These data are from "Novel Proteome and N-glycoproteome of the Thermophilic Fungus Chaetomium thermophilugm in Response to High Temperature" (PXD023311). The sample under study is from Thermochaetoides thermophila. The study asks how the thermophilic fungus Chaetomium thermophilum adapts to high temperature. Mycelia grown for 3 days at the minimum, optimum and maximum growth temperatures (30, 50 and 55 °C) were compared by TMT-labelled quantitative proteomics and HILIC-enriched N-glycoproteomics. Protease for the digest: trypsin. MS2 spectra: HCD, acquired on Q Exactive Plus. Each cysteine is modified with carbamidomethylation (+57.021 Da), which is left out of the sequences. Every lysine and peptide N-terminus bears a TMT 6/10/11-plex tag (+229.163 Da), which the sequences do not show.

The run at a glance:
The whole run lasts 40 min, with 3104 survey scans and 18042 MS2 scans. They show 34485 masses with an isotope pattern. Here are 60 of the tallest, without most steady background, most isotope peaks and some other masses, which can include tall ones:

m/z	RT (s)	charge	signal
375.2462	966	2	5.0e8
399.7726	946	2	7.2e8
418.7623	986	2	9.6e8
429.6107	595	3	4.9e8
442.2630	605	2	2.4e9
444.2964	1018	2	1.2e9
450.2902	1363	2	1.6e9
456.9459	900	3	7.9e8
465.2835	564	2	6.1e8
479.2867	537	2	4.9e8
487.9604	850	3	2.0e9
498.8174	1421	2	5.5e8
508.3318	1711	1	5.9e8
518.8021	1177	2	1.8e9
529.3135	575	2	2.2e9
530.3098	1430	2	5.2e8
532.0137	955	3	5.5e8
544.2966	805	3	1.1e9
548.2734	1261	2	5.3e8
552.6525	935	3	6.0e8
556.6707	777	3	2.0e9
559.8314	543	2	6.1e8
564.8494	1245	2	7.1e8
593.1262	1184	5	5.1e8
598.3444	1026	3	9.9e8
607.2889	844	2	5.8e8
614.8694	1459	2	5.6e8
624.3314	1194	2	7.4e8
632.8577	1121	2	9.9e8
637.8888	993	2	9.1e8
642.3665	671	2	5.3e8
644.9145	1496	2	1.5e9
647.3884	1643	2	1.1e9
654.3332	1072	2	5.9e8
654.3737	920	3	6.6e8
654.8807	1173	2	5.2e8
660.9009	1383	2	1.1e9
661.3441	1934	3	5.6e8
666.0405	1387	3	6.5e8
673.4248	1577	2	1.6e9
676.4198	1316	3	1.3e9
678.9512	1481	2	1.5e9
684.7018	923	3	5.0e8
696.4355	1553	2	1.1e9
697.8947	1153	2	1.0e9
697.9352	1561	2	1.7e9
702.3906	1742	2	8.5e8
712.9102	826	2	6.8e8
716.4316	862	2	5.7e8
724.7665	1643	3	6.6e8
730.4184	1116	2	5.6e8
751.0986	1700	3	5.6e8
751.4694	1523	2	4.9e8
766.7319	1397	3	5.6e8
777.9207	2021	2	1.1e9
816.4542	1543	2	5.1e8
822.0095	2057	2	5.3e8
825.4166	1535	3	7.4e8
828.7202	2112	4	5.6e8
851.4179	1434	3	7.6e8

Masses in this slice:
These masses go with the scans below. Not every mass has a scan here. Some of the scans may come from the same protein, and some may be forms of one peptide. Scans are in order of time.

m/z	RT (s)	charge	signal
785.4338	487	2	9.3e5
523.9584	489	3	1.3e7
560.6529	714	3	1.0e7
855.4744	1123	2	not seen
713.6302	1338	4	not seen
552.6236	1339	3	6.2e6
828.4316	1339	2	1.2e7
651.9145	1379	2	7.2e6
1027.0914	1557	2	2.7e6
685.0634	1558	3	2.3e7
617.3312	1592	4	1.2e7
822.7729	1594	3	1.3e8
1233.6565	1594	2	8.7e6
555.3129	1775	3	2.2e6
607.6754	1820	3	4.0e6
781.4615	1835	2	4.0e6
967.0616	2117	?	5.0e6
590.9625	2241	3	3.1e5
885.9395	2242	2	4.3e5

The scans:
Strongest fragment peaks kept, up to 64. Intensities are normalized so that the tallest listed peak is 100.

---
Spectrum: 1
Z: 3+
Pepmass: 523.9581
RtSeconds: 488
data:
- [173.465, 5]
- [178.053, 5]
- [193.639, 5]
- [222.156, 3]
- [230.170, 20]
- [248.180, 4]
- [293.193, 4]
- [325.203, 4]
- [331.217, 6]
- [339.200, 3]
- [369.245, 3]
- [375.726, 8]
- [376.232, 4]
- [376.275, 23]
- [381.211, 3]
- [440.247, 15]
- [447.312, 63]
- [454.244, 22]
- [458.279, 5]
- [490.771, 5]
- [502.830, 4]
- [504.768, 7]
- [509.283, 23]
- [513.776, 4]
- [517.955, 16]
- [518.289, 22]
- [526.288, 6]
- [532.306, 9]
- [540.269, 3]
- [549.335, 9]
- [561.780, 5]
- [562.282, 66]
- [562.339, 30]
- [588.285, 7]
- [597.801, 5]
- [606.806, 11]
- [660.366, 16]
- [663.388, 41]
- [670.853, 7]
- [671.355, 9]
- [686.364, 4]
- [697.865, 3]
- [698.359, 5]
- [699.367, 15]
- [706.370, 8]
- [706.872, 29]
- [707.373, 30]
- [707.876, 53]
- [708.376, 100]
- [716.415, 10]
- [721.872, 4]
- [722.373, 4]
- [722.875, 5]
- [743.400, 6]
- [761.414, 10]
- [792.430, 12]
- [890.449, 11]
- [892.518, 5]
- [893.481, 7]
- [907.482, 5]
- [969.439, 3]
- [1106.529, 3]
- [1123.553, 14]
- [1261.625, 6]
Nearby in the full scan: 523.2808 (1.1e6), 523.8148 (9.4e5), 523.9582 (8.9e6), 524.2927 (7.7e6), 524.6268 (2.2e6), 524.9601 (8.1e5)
Matched peaks: 376.275: y1; 447.312: y2; 562.339: y3; 663.388: y4; 792.430: y5; 893.481: y6; 193.639: b1++; 549.335: b2; 339.200: b3++; 907.482: b5; 454.244: b5++; 504.768: b6++; 1123.553: b7; 562.282: b7++; 597.801: b8++; 532.306: b2-NH3; 660.366: b3-NH3; 761.414: b4-NH3; 381.211: b4-NH3++; 890.449: b5-NH3; 1106.529: b7-NH3; 517.955: precursor-H2O+++; 518.289: precursor-NH3+++; 230.170: tag ion
First choice: RYQTETDAK
Certainty: high, 99%

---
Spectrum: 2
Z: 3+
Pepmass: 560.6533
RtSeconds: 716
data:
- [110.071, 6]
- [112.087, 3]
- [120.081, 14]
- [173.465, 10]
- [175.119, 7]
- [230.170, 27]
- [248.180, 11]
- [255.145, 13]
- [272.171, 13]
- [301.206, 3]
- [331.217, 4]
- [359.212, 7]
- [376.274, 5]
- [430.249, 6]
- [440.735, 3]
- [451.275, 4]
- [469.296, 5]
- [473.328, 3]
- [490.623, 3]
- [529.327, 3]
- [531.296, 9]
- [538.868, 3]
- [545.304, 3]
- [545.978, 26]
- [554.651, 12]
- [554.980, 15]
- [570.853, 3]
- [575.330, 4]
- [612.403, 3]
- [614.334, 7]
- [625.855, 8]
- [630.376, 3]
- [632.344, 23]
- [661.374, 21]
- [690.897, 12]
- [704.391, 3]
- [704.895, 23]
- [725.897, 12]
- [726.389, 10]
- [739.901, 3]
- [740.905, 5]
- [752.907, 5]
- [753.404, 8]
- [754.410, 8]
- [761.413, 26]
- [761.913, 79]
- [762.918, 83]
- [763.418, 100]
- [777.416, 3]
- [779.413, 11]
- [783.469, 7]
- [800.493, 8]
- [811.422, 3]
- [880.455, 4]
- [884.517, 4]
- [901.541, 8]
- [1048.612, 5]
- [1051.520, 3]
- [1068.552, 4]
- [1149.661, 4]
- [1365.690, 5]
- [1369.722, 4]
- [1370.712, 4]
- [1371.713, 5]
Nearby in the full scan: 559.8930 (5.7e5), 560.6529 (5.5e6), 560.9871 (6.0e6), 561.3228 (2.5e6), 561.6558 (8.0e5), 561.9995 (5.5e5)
Matched peaks: 175.119: y1; 272.171: y2; 800.493: y5; 901.541: y6; 451.275: y6++; 1048.612: y7; 1149.661: y8; 575.330: y8++; 625.855: y9++; 661.374: y10++; 359.212: b1; 430.249: b2; 531.296: b3; 632.344: b4; 779.413: b5; 880.455: b6; 1051.520: b8; 704.895: b9++; 255.145: y2-NH3; 612.403: y3-NH3; 783.469: y5-NH3; 884.517: y6-NH3; 614.334: b4-H2O; 331.217: a1; 554.651: precursor-H2O+++; 554.980: precursor-NH3+++; 529.327: internal GNK; 630.376: internal TGNK; 112.087: immonium R-NH3; 120.081: immonium F; 230.170: tag ion
First choice: EATTFTGNKPR
Certainty: high, 99%

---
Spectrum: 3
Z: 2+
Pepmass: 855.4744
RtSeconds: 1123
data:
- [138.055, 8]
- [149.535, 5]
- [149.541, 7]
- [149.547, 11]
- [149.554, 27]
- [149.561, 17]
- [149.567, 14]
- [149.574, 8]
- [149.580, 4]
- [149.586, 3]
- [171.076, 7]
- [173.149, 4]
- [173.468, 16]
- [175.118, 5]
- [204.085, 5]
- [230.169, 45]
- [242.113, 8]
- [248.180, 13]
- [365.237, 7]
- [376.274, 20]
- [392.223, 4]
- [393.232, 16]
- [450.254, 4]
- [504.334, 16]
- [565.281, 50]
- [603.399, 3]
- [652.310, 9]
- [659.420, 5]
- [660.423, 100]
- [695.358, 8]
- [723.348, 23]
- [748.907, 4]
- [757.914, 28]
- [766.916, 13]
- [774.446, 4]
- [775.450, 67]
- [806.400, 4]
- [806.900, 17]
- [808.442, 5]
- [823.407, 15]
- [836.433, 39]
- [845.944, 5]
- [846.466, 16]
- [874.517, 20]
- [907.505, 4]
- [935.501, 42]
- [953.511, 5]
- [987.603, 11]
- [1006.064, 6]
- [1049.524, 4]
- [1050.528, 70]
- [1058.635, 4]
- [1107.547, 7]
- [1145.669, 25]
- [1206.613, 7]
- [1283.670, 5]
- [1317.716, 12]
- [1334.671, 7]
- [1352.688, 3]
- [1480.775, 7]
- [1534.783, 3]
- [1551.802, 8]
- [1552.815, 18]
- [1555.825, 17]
Matched peaks: 376.274: y1; 504.334: y2; 603.399: y3; 660.423: y4; 775.450: y5; 874.517: y6; 987.603: y7; 1058.635: y8; 1145.669: y9; 1317.716: y11; 393.232: b1; 450.254: b2; 565.281: b3; 652.310: b4; 723.348: b5; 836.433: b6; 935.501: b7; 1050.528: b8; 1107.547: b9; 1206.613: b10; 1334.671: b11; 365.237: a1; 695.358: a5; 808.442: a6; 907.505: a7; 846.466: precursor-H2O++; 230.169: tag ion
First choice: YGDSALVDGVQK
Certainty: high, 99%

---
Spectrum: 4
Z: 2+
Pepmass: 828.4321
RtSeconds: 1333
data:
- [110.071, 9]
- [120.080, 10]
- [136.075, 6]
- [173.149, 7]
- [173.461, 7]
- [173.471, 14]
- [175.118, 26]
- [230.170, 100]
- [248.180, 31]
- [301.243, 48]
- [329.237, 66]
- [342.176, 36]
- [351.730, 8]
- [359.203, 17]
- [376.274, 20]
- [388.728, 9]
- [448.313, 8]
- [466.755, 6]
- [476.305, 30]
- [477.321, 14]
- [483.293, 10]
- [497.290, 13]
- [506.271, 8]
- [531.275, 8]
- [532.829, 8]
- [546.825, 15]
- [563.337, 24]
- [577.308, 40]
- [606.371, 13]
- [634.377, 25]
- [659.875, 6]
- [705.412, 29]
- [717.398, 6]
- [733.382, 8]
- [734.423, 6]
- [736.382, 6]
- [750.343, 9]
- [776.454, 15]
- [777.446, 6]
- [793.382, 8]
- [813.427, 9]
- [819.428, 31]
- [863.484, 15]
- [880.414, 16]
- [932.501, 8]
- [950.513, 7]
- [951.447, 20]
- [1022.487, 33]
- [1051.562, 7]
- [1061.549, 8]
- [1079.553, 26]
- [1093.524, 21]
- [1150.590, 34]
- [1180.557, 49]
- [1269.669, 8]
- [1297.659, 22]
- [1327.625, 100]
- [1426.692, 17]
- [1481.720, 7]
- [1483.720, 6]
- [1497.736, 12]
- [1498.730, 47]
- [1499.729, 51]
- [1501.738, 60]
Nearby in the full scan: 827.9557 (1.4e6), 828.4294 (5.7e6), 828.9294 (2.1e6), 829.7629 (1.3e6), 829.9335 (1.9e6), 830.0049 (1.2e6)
Matched peaks: 175.118: y1; 359.203: y3; 506.271: y4; 577.308: y5; 793.382: y7; 880.414: y8; 951.447: y9; 1022.487: y10; 1093.524: y11; 1180.557: y12; 1327.625: y13; 329.237: b1; 476.305: b2; 563.337: b3; 634.377: b4; 705.412: b5; 776.454: b6; 863.484: b7; 950.513: b8; 1079.553: b9; 1150.590: b10; 1297.659: b11; 342.176: y3-NH3; 932.501: b8-H2O; 1061.549: b9-H2O; 301.243: a1; 448.313: a2; 1051.562: a9; 1269.669: a11; 819.428: precursor-H2O++; 120.080: immonium F; 230.170: tag ion
First choice: VFSAAASSEAFPSR
Certainty: high, 99%

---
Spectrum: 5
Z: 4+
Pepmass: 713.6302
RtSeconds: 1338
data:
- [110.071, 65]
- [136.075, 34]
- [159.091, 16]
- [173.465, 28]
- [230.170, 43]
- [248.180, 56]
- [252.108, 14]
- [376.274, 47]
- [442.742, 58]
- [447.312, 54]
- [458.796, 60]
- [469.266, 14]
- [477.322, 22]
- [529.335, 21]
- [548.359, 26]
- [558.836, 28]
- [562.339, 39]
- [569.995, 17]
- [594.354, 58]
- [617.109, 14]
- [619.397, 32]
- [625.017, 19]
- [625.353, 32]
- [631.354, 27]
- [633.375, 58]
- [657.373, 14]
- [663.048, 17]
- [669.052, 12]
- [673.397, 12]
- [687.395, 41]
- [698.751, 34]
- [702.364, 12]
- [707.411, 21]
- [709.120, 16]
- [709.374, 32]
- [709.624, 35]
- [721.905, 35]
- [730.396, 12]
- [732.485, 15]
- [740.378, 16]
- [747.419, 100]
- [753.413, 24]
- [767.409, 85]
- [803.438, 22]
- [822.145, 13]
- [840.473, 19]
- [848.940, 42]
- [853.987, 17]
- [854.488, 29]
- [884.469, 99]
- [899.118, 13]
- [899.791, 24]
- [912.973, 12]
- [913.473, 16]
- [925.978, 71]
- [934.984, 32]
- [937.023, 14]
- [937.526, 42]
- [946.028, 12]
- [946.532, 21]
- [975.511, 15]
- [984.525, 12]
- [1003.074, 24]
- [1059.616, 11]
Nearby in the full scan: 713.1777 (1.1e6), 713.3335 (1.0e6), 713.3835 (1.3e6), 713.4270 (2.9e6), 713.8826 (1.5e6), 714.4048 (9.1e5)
Matched peaks: 376.274: y1; 447.312: y2; 562.339: y3; 633.375: y4; 747.419: y5; 884.469: y6; 442.742: y6++; 458.796: b4++; 558.836: b6++; 594.354: b7++; 687.395: b8++; 767.409: b9++; 848.940: b10++; 934.984: b12++; 984.525: b13++; 702.364: b14+++; 740.378: b15+++; 730.396: y5-NH3; 925.978: b12-H2O++; 975.511: b13-H2O++; 709.374: precursor-NH3++++; 252.108: internal HN; 110.071: immonium H; 136.075: immonium Y; 159.091: immonium W; 230.170: tag ion; 709.624: precursor-NH3++++ M+1
First choice: TKLDAEAWCYATVHNADAK
Certainty: high, 99%

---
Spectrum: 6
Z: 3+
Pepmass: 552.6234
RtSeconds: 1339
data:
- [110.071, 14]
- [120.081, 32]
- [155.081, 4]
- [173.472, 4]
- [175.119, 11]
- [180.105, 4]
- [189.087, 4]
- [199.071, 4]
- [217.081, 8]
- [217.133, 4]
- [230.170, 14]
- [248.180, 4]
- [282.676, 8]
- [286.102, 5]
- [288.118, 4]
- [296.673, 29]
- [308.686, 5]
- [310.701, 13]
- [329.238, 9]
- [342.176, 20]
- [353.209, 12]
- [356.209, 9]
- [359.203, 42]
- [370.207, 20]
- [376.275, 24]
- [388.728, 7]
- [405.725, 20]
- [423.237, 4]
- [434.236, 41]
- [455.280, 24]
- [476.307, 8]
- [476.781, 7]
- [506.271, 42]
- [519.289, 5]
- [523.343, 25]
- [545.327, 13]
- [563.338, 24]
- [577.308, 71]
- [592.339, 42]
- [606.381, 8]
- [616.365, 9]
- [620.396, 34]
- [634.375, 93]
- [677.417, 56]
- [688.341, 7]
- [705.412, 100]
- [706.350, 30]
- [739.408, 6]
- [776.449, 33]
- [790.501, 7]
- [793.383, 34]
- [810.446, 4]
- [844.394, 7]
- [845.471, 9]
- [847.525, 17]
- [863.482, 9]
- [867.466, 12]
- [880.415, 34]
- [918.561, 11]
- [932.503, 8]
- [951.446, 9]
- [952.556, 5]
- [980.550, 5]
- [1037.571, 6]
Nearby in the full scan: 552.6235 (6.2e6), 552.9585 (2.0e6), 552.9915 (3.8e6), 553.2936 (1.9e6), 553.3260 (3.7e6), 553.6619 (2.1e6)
Same neutral mass as scan 4, at another charge and at about the same time. Shared peaks include scan 4's b7, y1, y3, y4, y5, y7, y8 and y9.
Matched peaks: 175.119: y1; 359.203: y3; 180.105: y3++; 506.271: y4; 577.308: y5; 706.350: y6; 793.383: y7; 880.415: y8; 951.446: y9; 329.238: b1; 476.307: b2; 563.338: b3; 634.375: b4; 705.412: b5; 776.449: b6; 863.482: b7; 342.176: y3-NH3; 688.341: y6-H2O; 545.327: b3-H2O; 616.365: b4-H2O; 845.471: b7-H2O; 932.503: b8-H2O; 606.381: a4; 677.417: a5; 189.087: internal SE-CO; 199.071: internal SE-H2O; 217.081: internal SE; 288.118: internal SEA; 120.081: immonium F; 230.170: tag ion
First choice: VFSAAASSEAFPSR
Certainty: high, 99%

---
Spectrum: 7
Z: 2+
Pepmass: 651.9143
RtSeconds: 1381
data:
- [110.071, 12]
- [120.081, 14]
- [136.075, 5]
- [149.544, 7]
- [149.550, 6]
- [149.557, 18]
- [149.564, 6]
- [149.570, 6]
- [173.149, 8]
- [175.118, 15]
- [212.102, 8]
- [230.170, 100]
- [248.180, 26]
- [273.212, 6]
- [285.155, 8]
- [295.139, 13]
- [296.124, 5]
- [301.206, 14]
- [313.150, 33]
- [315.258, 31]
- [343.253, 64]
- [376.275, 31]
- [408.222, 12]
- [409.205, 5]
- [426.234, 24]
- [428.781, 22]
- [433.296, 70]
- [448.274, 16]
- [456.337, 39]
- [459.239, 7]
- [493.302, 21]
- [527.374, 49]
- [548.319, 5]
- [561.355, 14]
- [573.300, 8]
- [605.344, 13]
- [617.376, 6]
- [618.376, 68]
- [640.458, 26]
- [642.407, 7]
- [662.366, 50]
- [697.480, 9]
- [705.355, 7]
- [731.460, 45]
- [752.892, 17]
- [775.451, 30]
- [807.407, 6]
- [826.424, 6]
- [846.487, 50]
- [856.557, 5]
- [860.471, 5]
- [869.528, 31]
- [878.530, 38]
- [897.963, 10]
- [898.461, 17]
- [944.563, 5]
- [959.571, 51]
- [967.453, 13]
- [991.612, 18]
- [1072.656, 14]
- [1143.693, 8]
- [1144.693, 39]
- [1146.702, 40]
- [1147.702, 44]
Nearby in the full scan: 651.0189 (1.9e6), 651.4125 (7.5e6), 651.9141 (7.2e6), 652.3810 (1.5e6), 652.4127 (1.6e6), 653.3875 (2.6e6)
Matched peaks: 376.275: y1; 433.296: y2; 548.319: y3; 605.344: y4; 662.366: y5; 775.451: y6; 846.487: y7; 959.571: y8; 343.253: b1; 456.337: b2; 527.374: b3; 640.458: b4; 697.480: b5; 869.528: b7; 315.258: a1; 642.407: precursor-H2O++; 230.170: tag ion
First choice: IIALGGDGK at M+1
Certainty: high, 99%

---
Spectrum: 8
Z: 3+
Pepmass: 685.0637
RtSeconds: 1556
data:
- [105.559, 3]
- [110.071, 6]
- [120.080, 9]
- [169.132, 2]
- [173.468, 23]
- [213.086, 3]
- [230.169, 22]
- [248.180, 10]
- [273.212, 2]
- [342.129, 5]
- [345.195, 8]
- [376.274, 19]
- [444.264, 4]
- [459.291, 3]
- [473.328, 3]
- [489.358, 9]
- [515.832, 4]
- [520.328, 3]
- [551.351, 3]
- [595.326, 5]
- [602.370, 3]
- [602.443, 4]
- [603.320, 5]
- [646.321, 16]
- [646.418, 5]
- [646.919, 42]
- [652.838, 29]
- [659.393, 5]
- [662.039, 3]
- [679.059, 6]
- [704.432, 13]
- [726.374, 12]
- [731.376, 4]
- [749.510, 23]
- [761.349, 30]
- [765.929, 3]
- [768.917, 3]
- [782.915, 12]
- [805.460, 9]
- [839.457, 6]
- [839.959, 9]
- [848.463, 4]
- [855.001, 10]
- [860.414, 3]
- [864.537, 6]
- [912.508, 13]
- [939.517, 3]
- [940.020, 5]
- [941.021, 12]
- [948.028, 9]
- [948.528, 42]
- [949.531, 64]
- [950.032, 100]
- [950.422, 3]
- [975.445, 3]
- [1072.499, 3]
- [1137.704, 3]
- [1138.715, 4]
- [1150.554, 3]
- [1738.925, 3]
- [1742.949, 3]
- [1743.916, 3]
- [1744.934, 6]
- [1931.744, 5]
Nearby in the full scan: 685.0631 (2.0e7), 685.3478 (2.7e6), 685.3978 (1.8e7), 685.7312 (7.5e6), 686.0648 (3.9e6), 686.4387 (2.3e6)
Matched peaks: 376.274: y1; 489.358: y2; 602.443: y3; 749.510: y4; 864.537: y5; 646.919: y7++; 704.432: y8++; 805.460: y10++; 855.001: y11++; 345.195: b1; 444.264: b2; 646.321: b4; 761.349: b5; 595.326: b7++; 652.838: b8++; 726.374: b9++; 782.915: b10++; 839.457: b11++; 679.059: precursor-H2O+++; 120.080: immonium F; 230.169: tag ion; 839.959: b11++ M+1
First choice: DVSDDAKDFILK
Certainty: high, 99%

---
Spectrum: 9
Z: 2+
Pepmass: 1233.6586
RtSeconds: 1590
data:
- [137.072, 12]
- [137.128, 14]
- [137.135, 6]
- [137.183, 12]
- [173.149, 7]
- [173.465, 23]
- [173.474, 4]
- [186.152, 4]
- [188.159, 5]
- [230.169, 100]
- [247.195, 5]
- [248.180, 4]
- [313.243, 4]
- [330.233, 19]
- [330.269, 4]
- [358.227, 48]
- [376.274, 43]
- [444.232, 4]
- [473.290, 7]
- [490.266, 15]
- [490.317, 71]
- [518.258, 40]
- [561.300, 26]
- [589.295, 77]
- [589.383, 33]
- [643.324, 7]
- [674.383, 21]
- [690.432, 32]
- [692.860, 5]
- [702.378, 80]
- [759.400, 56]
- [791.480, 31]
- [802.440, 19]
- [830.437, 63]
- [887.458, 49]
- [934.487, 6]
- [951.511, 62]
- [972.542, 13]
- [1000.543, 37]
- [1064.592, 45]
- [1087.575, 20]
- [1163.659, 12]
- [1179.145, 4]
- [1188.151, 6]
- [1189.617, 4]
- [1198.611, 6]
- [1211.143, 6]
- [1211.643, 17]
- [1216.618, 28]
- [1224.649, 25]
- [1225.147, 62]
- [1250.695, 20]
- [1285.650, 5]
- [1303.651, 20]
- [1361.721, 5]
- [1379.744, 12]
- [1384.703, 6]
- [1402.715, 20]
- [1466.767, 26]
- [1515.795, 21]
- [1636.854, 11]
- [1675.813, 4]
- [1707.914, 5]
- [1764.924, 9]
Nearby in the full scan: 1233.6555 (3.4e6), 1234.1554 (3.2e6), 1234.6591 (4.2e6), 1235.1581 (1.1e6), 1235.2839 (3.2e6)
Matched peaks: 376.274: y1; 490.317: y2; 589.383: y3; 690.432: y4; 791.480: y5; 951.511: y6; 1064.592: y7; 1163.659: y8; 1250.695: y9; 1379.744: y10; 1466.767: y11; 1707.914: y14; 1764.924: y15; 358.227: b1; 518.258: b2; 589.295: b3; 702.378: b4; 759.400: b5; 830.437: b6; 887.458: b7; 1000.543: b8; 1087.575: b9; 1216.618: b10; 1303.651: b11; 1402.715: b12; 1515.795: b13; 473.290: y2-NH3; 934.487: y6-NH3; 1361.721: y10-H2O; 1198.611: b10-H2O; 1384.703: b12-H2O; 330.233: a1; 490.266: a2; 561.300: a3; 674.383: a4; 802.440: a6; 972.542: a8; 1224.649: precursor-H2O++; 1225.147: precursor-NH3++; 230.169: tag ion
First choice: QCALGAGLSESVICTTVNK
Certainty: high, 99%

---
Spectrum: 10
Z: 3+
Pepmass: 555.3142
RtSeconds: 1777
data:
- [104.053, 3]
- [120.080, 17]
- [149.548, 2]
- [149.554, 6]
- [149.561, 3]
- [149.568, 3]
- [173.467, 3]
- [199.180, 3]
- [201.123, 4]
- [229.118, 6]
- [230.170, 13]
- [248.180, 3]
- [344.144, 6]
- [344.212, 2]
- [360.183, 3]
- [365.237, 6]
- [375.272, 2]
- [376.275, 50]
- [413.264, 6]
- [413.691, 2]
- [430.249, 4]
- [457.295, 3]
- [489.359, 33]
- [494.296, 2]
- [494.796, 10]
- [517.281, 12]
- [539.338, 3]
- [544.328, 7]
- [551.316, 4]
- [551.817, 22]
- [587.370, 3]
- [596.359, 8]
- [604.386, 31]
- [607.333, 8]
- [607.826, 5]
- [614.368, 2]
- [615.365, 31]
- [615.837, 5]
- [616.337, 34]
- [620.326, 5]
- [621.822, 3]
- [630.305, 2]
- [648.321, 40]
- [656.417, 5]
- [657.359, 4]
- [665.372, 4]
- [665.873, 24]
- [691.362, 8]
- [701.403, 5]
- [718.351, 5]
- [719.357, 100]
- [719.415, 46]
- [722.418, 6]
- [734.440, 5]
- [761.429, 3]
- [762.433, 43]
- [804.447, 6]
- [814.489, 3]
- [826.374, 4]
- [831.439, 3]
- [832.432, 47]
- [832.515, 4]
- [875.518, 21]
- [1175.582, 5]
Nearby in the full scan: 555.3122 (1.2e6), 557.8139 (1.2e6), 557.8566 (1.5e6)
Matched peaks: 376.275: y1; 489.359: y2; 604.386: y3; 719.415: y4; 430.249: b2; 517.281: b3; 648.321: b4; 719.357: b5; 1175.582: b9; 701.403: y4-H2O; 814.489: y5-H2O; 630.305: b4-H2O; 620.326: a4; 691.362: a5; 201.123: internal ID-CO; 229.118: internal ID; 344.144: internal IDD; 104.053: immonium M; 230.170: tag ion
First choice: AESMAIIDDLK
Certainty: high, 99%

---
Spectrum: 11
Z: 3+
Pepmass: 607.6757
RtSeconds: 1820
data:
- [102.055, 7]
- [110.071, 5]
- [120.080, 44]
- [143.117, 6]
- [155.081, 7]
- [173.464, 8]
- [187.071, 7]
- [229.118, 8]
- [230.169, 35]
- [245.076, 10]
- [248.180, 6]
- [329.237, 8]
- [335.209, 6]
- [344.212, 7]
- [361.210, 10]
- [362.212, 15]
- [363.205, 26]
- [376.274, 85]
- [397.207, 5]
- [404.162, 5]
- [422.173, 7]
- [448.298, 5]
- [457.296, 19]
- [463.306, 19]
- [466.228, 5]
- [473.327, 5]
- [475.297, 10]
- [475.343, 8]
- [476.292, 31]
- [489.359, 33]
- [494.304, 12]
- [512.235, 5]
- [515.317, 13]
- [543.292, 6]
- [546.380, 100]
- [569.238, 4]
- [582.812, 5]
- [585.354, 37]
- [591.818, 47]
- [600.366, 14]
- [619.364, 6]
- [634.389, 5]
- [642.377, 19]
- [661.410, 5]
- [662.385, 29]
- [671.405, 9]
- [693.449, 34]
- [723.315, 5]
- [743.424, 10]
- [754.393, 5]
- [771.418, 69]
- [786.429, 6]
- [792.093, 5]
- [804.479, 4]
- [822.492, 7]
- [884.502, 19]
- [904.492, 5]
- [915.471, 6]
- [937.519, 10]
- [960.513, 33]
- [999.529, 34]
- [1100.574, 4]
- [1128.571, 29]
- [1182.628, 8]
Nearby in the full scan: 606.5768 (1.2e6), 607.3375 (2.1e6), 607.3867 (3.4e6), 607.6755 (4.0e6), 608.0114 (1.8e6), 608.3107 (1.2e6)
Matched peaks: 376.274: y1; 489.359: y2; 546.380: y3; 693.449: y4; 822.492: y5; 937.519: y6; 344.212: b1; 457.296: b2; 585.354: b3; 642.377: b4; 771.418: b5; 884.502: b6; 999.529: b7; 1128.571: b8; 754.393: b5-NH3; 743.424: a5; 1100.574: a8; 187.071: internal GE; 229.118: internal LD; 245.076: internal DQ[Deamidated]; 102.055: immonium E; 120.080: immonium F; 230.169: tag ion
First choice: NIQGELDQ[Deamidated]FGLK
Certainty: high, 99%

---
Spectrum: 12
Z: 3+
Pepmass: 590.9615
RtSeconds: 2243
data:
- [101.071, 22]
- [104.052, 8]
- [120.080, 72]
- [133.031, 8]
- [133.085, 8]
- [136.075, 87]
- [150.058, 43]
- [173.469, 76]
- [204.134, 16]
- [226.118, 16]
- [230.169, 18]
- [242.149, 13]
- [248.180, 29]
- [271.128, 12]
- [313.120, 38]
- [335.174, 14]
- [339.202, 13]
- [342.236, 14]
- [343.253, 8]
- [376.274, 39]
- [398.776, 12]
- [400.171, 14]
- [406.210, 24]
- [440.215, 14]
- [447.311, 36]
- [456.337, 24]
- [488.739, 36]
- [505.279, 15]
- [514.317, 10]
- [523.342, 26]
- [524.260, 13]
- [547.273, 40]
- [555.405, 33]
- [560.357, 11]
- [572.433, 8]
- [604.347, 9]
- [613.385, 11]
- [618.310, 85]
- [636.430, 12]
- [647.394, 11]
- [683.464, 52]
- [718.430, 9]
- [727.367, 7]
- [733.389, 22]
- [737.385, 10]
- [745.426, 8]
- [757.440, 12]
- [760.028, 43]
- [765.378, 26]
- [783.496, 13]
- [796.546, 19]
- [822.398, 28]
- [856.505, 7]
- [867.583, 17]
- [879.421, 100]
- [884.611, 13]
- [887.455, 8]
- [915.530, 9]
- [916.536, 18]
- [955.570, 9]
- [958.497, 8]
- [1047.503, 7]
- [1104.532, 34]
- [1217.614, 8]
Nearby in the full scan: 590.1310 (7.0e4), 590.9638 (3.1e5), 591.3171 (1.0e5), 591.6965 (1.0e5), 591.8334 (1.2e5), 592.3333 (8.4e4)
Matched peaks: 150.058: y1; 313.120: y2; 547.273: b3; 618.310: b4; 765.378: b5; 822.398: b6; 879.421: b7; 1047.503: b9; 1104.532: b10; 1217.614: b11; 737.385: a5; 226.118: internal GPA; 242.149: internal AGL; 339.202: internal PAGL; 101.071: immonium Q; 104.052: immonium M; 120.080: immonium F; 136.075: immonium Y; 230.169: tag ion
First choice: MADAFGGPAGLLQYM
Certainty: high, 99%

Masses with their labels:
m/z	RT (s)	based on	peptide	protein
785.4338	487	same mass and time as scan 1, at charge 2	RYQTETDAK	Band 7 domain-containing protein (G0S372)
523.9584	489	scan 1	RYQTETDAK	Band 7 domain-containing protein (G0S372)
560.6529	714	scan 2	EATTFTGNKPR	Uncharacterized protein (G0SEH9)
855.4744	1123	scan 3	YGDSALVDGVQK	acetyl-CoA C-acetyltransferase (G0SBV1)
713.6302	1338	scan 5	TKLDAEAWCYATVHNADAK	Band 7 domain-containing protein (G0S372)
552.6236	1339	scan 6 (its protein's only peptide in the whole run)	VFSAAASSEAFPSR	Mitochondrial protein (G0S276) (rests on one peptide)
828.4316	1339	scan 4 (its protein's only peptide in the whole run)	VFSAAASSEAFPSR	Mitochondrial protein (G0S276) (rests on one peptide)
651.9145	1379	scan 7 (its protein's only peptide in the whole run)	IIALGGDGK at M+1	Mitochondrial protein (G0S276) (rests on one peptide)
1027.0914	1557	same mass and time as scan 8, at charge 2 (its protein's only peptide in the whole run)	DVSDDAKDFILK	calcium/calmodulin-dependent protein kinase (G0SCM6) (rests on one peptide)
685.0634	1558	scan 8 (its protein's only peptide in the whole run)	DVSDDAKDFILK	calcium/calmodulin-dependent protein kinase (G0SCM6) (rests on one peptide)
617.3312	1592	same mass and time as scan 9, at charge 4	QCALGAGLSESVICTTVNK	acetyl-CoA C-acetyltransferase (G0SBV1)
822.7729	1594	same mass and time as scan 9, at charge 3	QCALGAGLSESVICTTVNK	acetyl-CoA C-acetyltransferase (G0SBV1)
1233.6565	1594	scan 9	QCALGAGLSESVICTTVNK	acetyl-CoA C-acetyltransferase (G0SBV1)
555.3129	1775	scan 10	AESMAIIDDLK	Uncharacterized protein (G0SEH9)
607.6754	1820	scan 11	NIQGELDQ[Deamidated]FGLK	Band 7 domain-containing protein (G0S372)
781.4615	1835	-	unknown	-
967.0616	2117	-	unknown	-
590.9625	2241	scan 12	MADAFGGPAGLLQYM	Band 7 domain-containing protein (G0S372)
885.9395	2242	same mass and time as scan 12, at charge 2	MADAFGGPAGLLQYM	Band 7 domain-containing protein (G0S372)

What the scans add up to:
- Scans 1, 5, 11 and 12: 4 peptides of Band 7 domain-containing protein (CTHT_0019930, G0S372, Chaetomium thermophilum). These scans cover residues 175-186, 393-401, 429-447 and 468-482 of its 582 residues.
- Scans 2 and 10: 2 peptides of Uncharacterized protein (CTHT_0063810, G0SEH9, Chaetomium thermophilum). These scans cover residues 97-107 and 606-616 of its 653 residues.
- Scans 3 and 9: 2 peptides of acetyl-CoA C-acetyltransferase (CTHT_0054890, G0SBV1, Chaetomium thermophilum). These scans cover residues 72-90 and 138-149 of its 398 residues.
- Scans 4, 6 and 7: 2 peptides of Mitochondrial protein (CTHT_0016250, G0S276, Chaetomium thermophilum). These scans cover residues 202-210 and 282-295 of its 598 residues.